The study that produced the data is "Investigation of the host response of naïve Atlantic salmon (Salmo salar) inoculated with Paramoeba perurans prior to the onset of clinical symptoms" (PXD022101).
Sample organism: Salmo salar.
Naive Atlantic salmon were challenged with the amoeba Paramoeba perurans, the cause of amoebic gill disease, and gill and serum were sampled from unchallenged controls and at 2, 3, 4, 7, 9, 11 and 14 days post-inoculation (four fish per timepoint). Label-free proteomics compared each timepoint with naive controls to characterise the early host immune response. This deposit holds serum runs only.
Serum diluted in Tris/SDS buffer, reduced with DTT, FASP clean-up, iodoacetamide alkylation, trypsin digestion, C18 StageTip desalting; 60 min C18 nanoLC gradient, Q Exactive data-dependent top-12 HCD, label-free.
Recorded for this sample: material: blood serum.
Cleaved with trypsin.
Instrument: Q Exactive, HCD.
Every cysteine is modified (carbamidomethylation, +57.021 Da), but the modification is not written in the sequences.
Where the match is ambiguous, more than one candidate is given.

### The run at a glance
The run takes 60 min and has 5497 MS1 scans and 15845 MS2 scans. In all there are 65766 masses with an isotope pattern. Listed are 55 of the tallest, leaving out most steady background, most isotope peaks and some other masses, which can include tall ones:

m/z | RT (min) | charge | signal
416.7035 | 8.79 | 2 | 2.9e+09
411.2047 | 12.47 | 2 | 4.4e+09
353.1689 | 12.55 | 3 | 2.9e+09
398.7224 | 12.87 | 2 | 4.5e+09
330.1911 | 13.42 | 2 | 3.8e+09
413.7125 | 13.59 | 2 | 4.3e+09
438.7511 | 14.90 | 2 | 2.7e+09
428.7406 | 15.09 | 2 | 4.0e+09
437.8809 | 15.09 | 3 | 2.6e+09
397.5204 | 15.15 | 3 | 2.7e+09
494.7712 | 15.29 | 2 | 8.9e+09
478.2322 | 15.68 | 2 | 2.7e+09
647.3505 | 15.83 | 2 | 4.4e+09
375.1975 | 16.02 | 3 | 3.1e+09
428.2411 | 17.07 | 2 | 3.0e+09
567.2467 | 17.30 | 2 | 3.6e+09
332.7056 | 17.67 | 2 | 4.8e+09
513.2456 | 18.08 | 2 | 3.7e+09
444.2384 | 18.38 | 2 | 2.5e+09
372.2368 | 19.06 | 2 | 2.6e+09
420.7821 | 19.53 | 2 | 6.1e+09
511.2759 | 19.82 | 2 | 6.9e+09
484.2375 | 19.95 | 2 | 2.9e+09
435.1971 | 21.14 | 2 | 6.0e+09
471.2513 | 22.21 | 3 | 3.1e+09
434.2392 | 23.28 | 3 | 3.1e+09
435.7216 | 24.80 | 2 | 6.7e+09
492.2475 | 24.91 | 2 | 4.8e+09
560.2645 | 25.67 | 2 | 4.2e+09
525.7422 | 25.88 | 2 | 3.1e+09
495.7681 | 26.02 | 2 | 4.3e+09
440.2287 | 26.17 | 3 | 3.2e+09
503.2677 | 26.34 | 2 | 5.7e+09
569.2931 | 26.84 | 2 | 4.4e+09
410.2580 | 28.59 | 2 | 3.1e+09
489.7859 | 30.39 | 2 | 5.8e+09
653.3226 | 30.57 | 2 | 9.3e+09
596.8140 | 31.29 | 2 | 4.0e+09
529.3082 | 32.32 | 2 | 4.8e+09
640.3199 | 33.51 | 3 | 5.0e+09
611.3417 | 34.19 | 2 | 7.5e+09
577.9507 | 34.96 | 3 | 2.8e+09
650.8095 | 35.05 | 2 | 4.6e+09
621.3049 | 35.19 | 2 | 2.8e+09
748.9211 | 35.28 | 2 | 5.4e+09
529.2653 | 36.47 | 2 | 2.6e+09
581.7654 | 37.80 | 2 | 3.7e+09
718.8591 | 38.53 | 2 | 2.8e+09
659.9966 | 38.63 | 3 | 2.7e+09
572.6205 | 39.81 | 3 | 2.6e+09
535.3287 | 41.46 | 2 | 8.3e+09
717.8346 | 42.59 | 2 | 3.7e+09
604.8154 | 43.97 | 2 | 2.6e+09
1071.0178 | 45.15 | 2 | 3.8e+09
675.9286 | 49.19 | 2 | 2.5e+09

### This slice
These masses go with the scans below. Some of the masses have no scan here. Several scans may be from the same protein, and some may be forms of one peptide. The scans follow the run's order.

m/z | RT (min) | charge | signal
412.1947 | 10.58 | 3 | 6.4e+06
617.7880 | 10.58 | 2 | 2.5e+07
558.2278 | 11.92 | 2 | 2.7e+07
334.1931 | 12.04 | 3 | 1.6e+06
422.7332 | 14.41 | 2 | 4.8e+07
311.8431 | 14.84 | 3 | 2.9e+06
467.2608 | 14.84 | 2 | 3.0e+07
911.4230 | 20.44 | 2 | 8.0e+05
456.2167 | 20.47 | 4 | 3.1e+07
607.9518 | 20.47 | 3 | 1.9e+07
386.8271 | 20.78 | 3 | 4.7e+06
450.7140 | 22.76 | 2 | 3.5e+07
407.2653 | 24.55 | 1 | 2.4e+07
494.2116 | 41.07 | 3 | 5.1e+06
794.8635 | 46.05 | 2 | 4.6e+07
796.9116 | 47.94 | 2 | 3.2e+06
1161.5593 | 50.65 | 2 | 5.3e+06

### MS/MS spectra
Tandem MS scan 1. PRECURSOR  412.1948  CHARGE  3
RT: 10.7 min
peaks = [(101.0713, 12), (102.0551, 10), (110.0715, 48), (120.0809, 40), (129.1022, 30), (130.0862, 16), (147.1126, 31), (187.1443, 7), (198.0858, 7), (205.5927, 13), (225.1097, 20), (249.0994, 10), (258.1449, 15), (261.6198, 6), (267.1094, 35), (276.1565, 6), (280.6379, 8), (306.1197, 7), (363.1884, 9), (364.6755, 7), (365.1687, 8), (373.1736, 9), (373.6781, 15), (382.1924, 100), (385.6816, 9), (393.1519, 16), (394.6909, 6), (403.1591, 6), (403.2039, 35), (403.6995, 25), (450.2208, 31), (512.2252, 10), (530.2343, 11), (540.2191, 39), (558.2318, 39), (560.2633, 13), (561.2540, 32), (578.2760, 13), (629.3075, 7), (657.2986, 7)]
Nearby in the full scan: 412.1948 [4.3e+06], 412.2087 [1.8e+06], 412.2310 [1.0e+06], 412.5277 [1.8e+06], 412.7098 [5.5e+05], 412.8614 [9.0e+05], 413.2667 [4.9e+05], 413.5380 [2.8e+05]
Fragment matches: y1 (147.1126), y2 (276.1565), y3 (363.1884), y4 (450.2208), y5 (578.2760), b2 (267.1094), b5 (558.2318), b6 (657.2986), y1-H2O (129.1022), y1-NH3 (130.0862), y2-H2O (258.1449), y5-H2O (560.2633), y5-NH3 (561.2540), y5-H2O++ (280.6379), b2-H2O (249.0994), b3-H2O (306.1197), b4-H2O (393.1519), b5-H2O (540.2191), a5 (530.2343), a6 (629.3075), imm(Q) (101.0713), imm(E) (102.0551), imm(H) (110.0715), imm(F) (120.0809)
Putative peptide: HEGSFVQSSEK (99%)
From: Complement component C6 (CO6, C0H9G0)

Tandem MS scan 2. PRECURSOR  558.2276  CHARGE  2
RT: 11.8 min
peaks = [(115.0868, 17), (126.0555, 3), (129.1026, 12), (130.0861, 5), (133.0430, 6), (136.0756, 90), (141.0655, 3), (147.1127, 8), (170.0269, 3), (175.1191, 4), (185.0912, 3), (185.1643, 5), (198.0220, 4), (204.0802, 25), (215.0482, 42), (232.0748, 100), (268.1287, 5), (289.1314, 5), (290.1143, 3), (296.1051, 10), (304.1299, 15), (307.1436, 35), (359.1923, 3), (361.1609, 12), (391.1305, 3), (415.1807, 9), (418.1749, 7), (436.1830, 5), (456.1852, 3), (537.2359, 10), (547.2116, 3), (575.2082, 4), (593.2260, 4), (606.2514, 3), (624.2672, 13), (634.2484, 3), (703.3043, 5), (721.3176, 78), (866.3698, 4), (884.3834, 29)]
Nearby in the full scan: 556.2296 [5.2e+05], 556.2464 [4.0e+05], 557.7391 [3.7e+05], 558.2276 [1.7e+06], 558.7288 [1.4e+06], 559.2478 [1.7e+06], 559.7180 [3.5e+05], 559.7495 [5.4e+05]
Fragment matches: y1 (147.1127), y2 (307.1436), y3 (436.1830), y4 (537.2359), y5 (624.2672), y6 (721.3176), y6++ (361.1609), y7 (884.3834), b2 (232.0748), y1-H2O (129.1026), y1-NH3 (130.0861), y2-H2O (289.1314), y2-NH3 (290.1143), y3-H2O (418.1749), y5-H2O (606.2514), y6-H2O (703.3043), y7-H2O (866.3698), a2 (204.0802), PS internal (185.0912), TEC internal (391.1305), PSTE internal (415.1807), PSTEC internal (575.2082), imm(C(cam)) (133.0430), imm(Y) (136.0756)
Putative peptide: ACYPSTECK (99%)
From: Complement component C6 (CO6, C0H9G0)

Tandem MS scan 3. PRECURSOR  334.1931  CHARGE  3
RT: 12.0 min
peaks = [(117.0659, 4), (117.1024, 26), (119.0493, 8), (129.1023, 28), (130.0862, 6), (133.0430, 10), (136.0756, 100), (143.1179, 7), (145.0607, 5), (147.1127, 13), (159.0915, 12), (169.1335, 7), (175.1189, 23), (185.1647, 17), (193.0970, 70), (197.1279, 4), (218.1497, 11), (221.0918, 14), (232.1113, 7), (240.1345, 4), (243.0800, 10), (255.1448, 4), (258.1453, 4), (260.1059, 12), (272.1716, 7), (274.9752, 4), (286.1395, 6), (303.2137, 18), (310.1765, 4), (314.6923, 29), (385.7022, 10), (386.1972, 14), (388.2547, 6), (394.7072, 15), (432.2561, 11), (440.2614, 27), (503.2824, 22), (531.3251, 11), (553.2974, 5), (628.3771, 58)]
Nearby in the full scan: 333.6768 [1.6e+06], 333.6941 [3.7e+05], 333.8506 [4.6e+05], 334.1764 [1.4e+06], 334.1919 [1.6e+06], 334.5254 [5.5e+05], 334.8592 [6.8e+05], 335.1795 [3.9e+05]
Fragment matches: y1 (175.1189), y2 (303.2137), y3 (432.2561), y4 (531.3251), y5 (628.3771), y5++ (314.6923), y6++ (394.7072), y6-H2O++ (385.7022), y6-NH3++ (386.1972), a2 (185.1647), imm(C(cam)) (133.0430)
Putative peptide: IVCPVEKR (99%)
From: Complement component C6 (CO6, C0H9G0)

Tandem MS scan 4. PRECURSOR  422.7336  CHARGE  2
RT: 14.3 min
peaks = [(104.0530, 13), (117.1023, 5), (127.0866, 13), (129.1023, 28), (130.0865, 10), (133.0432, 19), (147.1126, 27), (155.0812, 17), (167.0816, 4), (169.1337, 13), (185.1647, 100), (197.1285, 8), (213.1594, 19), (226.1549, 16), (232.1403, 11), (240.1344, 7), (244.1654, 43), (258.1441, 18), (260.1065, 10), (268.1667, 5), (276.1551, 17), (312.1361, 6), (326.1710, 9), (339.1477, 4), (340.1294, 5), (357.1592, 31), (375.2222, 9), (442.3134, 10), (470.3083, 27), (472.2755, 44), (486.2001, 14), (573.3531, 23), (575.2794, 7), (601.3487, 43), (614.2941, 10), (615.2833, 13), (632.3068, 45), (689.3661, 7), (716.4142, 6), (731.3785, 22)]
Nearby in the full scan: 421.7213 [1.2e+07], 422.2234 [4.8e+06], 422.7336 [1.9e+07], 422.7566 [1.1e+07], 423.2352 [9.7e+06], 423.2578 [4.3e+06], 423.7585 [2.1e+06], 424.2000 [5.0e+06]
Compared with scan 3, this peptide measures about 156.10 Da lighter. Shifted by that mass: scan 3's y2 to 147.1126 (y1 here), y3 to 276.1551 (y2 here), y4 to 375.2222 (y3 here), y5 to 472.2755 (y4 here).
Fragment matches: y1 (147.1126), y2 (276.1551), y3 (375.2222), y4 (472.2755), y5 (632.3068), y6 (731.3785), b2 (213.1594), y1-H2O (129.1023), y1-NH3 (130.0865), y2-H2O (258.1441), y5-H2O (614.2941), y5-NH3 (615.2833), a2 (185.1647), PV-CO internal (169.1337), PV internal (197.1285), VC internal (260.1065), PVE internal (326.1710), VCP internal (357.1592), CPVE internal (486.2001), imm(C(cam)) (133.0432)
Putative peptide: IVCPVEK (99%)
From: Complement component C6 (CO6, C0H9G0)

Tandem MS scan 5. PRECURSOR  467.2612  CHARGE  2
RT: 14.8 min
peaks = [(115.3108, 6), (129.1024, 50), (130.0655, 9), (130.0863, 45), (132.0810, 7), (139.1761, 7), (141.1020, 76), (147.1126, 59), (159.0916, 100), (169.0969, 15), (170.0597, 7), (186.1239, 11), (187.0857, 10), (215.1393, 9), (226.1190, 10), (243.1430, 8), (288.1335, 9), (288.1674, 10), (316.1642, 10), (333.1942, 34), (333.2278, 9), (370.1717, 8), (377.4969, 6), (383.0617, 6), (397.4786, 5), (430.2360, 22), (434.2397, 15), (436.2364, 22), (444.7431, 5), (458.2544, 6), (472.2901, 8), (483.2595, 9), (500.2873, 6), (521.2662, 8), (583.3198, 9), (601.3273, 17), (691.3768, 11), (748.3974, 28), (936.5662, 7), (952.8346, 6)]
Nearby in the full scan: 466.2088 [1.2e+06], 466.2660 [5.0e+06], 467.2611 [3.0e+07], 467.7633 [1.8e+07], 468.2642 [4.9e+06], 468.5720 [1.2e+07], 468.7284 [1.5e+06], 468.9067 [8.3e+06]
Fragment matches: y1 (147.1126), y2 (333.1942), y3 (434.2397), b4 (500.2873), b5 (601.3273), y1-H2O (129.1024), y1-NH3 (130.0863), y2-NH3 (316.1642), b4-NH3 (483.2595), b5-H2O (583.3198), a4 (472.2901), precursor-H2O++ (458.2544), TW internal (288.1335), imm(W) (159.0916)
Putative peptide: KKENTWK (85%); alternatively other (15%)
From: Chromodomain-helicase-DNA-binding protein 2 isoform X1 (LOC106573776, A0A1S3MN49)

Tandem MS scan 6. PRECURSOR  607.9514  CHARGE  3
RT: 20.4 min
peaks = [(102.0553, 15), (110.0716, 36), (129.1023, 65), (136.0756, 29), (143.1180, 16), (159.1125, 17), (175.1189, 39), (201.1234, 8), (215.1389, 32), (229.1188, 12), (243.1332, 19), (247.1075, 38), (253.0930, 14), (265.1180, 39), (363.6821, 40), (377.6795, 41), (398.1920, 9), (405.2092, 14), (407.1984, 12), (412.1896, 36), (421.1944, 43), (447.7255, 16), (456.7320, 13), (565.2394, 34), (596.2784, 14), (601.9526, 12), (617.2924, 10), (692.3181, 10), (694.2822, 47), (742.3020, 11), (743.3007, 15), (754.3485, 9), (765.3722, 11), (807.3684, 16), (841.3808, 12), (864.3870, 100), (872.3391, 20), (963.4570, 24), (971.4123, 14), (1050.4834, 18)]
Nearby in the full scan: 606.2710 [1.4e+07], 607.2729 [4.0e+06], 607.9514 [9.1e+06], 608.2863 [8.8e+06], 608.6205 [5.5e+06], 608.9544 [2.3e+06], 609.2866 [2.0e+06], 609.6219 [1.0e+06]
Fragment matches: y1 (175.1189), y3 (405.2092), y4 (565.2394), y5 (694.2822), y6 (807.3684), y7 (864.3870), y8 (963.4570), y9 (1050.4834), y13++ (765.3722), y12-H2O++ (692.3181), b5-H2O (617.2924), b6-H2O (754.3485), b6-H2O++ (377.6795), b7-H2O (841.3808), b7-H2O++ (421.1944), a1 (102.0553), a2 (265.1180), precursor-H2O+++ (601.9526), LE-CO internal (215.1389), LE internal (243.1332), DH internal (253.0930), imm(H) (110.0716), imm(Y) (136.0756)
Putative peptide: EYKVDHSVGLECTER (99%)
From: Complement component C6 (CO6, C0H9G0)

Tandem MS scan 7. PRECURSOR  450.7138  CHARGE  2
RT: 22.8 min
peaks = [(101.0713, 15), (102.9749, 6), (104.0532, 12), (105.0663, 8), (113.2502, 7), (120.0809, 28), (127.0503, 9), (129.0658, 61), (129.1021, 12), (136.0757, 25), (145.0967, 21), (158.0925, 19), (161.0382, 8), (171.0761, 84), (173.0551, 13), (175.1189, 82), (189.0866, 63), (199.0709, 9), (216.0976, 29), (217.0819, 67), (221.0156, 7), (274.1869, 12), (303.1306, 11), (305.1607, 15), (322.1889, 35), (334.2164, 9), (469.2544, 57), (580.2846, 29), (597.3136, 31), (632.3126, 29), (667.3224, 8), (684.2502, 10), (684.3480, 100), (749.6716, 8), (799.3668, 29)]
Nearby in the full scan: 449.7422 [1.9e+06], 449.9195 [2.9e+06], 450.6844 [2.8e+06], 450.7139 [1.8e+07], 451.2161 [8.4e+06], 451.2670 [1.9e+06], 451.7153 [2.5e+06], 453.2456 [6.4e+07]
Fragment matches: y1 (175.1189), y2 (322.1889), y3 (469.2544), y4 (597.3136), y5 (684.3480), y6 (799.3668), b2 (217.0819), y1-NH3 (158.0925), y2-NH3 (305.1607), y4-NH3 (580.2846), y5-NH3 (667.3224), b2-H2O (199.0709), a2 (189.0866), SQ internal (216.0976), imm(Q) (101.0713), imm(F) (120.0809)
Putative peptide: TDSQFFR (99%)
From: Complement component C6 (CO6, C0H9G0)

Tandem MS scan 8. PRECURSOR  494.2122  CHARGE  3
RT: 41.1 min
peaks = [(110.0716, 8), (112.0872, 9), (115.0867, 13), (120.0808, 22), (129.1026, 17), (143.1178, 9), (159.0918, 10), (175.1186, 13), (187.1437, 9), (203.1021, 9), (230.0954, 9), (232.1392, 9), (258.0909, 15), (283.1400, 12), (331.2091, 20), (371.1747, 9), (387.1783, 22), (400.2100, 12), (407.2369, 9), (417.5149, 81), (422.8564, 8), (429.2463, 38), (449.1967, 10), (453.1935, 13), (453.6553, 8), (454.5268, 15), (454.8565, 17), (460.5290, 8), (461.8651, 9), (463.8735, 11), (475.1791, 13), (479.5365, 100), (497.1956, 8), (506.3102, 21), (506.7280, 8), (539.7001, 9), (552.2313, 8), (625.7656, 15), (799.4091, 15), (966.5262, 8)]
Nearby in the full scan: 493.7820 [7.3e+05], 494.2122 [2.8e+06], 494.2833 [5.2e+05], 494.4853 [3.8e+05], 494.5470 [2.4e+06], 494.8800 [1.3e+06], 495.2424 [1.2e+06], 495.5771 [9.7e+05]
Fragment matches: y1 (175.1186), y2 (232.1392), y3 (331.2091), y9++ (552.2313), y10++ (625.7656), y10+++ (417.5149), y11+++ (460.5290), a2 (203.1021), imm(R-NH3) (112.0872), imm(F) (120.0808)
Putative peptide: TEFCIFNAEVGR with a calcium ion in place of two protons (+37.947 Da) (unlocalised) (40%); alternatively other (60%)
From: Complement component C6 (CO6, C0H9G0), if the peptide is right

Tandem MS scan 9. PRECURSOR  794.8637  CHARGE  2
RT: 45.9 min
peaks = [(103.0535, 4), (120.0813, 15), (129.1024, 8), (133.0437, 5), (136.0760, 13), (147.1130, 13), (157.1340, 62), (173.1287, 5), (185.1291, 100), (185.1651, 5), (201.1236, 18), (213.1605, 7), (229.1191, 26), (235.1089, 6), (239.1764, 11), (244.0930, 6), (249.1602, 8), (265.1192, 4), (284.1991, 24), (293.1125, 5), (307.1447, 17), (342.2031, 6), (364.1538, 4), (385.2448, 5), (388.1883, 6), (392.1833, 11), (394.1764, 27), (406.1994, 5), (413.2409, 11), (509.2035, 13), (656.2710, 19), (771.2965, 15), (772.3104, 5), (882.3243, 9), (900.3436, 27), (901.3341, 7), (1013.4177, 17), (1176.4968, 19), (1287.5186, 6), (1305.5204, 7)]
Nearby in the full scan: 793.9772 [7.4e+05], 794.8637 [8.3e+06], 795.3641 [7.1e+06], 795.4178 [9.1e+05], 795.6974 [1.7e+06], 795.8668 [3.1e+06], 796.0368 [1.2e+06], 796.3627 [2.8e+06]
Fragment matches: y1 (147.1130), y2 (307.1447), y3 (394.1764), y4 (509.2035), y5 (656.2710), y6 (771.2965), y7 (900.3436), y8 (1013.4177), y9 (1176.4968), y10 (1305.5204), b2 (185.1291), b3 (284.1991), b4 (413.2409), y1-H2O (129.1024), y7-H2O (882.3243), y10-H2O (1287.5186), a2 (157.1340), a4 (385.2448), LV-CO internal (185.1651), VE-CO internal (201.1236), LV internal (213.1605), VE internal (229.1191), EY-CO internal (265.1192), EY internal (293.1125), LVE internal (342.2031), EYL-H2O internal (388.1883), VEY internal (392.1833), EYL internal (406.1994), imm(F) (120.0813), imm(C(cam)) (133.0437), imm(Y) (136.0760)
Putative peptide: ALVEYLEDFDSCK (99%)
From: Complement component C6 (CO6, C0H9G0)

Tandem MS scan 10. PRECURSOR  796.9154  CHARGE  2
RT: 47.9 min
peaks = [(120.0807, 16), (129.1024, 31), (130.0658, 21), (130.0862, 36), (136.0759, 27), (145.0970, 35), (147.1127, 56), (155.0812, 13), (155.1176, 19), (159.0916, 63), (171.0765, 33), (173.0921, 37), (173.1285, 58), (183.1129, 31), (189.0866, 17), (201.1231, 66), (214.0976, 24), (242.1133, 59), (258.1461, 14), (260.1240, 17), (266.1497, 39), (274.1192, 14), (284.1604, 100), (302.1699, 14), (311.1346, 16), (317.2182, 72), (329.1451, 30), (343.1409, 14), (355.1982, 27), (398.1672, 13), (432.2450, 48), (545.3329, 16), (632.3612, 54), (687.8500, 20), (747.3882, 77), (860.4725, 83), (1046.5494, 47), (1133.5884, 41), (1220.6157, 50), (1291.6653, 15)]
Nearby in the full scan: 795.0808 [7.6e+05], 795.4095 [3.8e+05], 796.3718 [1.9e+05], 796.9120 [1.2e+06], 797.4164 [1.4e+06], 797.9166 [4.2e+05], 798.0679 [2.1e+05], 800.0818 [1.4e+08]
Fragment matches: y1 (147.1127), y3 (317.2182), y4 (432.2450), y5 (545.3329), y6 (632.3612), y7 (747.3882), y8 (860.4725), y9 (1046.5494), y10 (1133.5884), y11 (1220.6157), b2 (201.1231), b3 (302.1699), y1-H2O (129.1024), y1-NH3 (130.0862), y13-H2O++ (687.8500), b2-H2O (183.1129), b3-H2O (284.1604), b4-H2O (355.1982), a2 (173.1285), TA-CO internal (145.0970), TA-H2O internal (155.0812), ST-H2O internal (171.0765), TA internal (173.0921), ST internal (189.0866), STA-H2O internal (242.1133), STA internal (260.1240), SW internal (274.1192), imm(W) (159.0916)
Putative peptide: ISTASSWLDSIDGLK (99%)
From: Apolipoprotein C-II (LOC106605686, A0A1S3RXS9)

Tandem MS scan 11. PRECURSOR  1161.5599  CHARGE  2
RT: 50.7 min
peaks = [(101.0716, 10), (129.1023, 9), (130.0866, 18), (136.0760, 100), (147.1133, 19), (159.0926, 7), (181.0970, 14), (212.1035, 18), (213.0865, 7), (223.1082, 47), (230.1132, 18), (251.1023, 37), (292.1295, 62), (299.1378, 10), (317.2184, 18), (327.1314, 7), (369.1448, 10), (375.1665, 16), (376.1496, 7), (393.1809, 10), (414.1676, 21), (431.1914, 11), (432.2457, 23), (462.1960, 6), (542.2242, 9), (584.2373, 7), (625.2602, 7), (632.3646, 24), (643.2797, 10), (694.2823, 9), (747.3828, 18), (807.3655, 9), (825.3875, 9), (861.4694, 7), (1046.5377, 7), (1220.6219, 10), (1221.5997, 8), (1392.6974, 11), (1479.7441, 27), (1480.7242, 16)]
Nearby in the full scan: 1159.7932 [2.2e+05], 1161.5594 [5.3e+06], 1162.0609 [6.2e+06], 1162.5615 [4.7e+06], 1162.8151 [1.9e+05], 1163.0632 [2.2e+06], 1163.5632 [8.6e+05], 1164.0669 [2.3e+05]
Against scan 10, the neutral mass is about 729.29 Da heavier. Shared peaks include that scan's y1, y3, y4, y6, y7, y9 and y11.
Fragment matches: y1 (147.1133), y3 (317.2184), y4 (432.2457), y6 (632.3646), y7 (747.3828), y9 (1046.5377), y11 (1220.6219), y13 (1392.6974), y14 (1479.7441), b2 (251.1023), b3 (414.1676), b4 (542.2242), b5 (643.2797), y1-H2O (129.1023), y1-NH3 (130.0866), b5-H2O (625.2602), b7-H2O (825.3875), a2 (223.1082), QT-H2O internal (212.1035), QT internal (230.1132), YQ internal (292.1295), YY-CO internal (299.1378), YY internal (327.1314), imm(Q) (101.0716), imm(Y) (136.0760), imm(W) (159.0926)
Putative peptide: SYYQTSISTASSWLDSIDGLK (99%)
From: Apolipoprotein C-II (LOC106605686, A0A1S3RXS9)

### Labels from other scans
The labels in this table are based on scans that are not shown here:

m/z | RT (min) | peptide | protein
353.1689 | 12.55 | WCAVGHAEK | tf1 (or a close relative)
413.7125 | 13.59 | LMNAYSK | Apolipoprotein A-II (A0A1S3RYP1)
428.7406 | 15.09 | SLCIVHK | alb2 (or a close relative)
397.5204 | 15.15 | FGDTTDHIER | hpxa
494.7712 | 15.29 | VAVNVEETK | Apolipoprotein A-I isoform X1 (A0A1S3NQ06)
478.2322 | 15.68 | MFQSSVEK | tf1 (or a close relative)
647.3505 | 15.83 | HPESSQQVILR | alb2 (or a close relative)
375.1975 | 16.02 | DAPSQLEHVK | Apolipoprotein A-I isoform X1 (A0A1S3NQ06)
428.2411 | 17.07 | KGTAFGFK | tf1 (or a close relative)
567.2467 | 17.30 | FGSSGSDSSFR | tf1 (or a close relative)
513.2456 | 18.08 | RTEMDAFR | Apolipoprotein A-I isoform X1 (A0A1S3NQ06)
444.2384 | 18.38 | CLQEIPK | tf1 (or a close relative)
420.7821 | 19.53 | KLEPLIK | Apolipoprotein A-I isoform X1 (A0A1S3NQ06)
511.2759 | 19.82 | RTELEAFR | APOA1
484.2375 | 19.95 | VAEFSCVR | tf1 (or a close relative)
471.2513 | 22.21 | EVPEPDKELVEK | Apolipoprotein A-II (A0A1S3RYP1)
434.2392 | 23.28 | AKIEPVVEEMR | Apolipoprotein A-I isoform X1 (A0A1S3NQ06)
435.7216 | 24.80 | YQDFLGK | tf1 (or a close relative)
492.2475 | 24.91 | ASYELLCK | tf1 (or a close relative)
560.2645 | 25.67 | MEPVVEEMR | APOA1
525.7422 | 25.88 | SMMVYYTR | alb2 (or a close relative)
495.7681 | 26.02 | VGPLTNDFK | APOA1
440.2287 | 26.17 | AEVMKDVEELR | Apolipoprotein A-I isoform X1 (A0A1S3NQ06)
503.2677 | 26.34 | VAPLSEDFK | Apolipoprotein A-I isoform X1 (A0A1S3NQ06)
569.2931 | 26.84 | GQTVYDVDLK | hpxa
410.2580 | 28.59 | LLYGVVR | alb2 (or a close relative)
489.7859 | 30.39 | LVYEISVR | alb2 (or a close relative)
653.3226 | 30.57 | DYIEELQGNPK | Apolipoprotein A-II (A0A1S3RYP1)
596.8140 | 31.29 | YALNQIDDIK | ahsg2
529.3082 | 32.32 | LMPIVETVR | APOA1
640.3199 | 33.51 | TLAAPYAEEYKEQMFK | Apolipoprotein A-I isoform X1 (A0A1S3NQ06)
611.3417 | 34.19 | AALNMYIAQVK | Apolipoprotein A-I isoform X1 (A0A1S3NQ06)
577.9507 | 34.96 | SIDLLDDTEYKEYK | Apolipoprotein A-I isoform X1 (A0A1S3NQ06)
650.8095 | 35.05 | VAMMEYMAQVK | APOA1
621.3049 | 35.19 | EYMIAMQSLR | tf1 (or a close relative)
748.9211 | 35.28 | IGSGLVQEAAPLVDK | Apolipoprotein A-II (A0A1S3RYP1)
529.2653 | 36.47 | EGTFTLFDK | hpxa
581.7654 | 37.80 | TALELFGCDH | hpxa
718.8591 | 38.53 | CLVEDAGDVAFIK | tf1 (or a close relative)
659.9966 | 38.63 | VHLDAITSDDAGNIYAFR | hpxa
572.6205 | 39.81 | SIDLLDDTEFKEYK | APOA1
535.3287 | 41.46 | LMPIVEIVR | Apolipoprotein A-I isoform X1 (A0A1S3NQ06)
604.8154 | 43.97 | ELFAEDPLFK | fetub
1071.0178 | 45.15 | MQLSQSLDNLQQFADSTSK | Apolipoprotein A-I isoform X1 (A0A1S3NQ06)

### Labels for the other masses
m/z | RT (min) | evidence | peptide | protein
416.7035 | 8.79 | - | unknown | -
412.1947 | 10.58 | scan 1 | HEGSFVQSSEK | CO6
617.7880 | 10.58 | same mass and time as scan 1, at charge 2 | HEGSFVQSSEK | CO6
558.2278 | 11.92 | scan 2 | ACYPSTECK | CO6
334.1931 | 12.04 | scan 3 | IVCPVEKR | CO6
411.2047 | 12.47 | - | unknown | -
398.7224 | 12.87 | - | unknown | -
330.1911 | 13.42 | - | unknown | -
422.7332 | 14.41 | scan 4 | IVCPVEK | CO6
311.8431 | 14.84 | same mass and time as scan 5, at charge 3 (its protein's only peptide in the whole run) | KKENTWK | Chromodomain-helicase-DNA-binding protein 2 isoform X1 (A0A1S3MN49) (rests on one peptide)
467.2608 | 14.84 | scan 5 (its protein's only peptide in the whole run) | KKENTWK | Chromodomain-helicase-DNA-binding protein 2 isoform X1 (A0A1S3MN49) (rests on one peptide)
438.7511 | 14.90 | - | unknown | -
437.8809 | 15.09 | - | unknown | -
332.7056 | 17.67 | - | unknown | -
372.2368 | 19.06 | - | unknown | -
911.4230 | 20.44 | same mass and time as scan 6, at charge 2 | EYKVDHSVGLECTER | CO6
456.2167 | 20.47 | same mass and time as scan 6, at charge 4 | EYKVDHSVGLECTER | CO6
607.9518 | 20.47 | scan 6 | EYKVDHSVGLECTER | CO6
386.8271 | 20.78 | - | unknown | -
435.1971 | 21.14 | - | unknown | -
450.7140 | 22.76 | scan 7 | TDSQFFR | CO6
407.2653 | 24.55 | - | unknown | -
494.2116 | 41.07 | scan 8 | TEFCIFNAEVGR plus a calcium ion in place of two protons (+37.947 Da), site not determined (only a guess) | CO6, if the peptide is right
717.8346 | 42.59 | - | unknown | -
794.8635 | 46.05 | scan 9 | ALVEYLEDFDSCK | CO6
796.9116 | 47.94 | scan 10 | ISTASSWLDSIDGLK | Apolipoprotein C-II (A0A1S3RXS9)
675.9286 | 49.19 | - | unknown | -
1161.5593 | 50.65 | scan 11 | SYYQTSISTASSWLDSIDGLK | Apolipoprotein C-II (A0A1S3RXS9)

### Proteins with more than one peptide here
- Scans 1, 2, 3, 4, 6, 7 and 9: 7 peptides of Complement component C6 (CO6, C0H9G0). These scans cover residues 127-135, 178-185, 313-319, 433-443, 514-526 and 725-739 of its 940 residues. Scan 8 may belong here too.
- Scans 10 and 11: 2 peptides of Apolipoprotein C-II (LOC106605686, A0A1S3RXS9). These scans cover residues 127-147 of its 181 residues.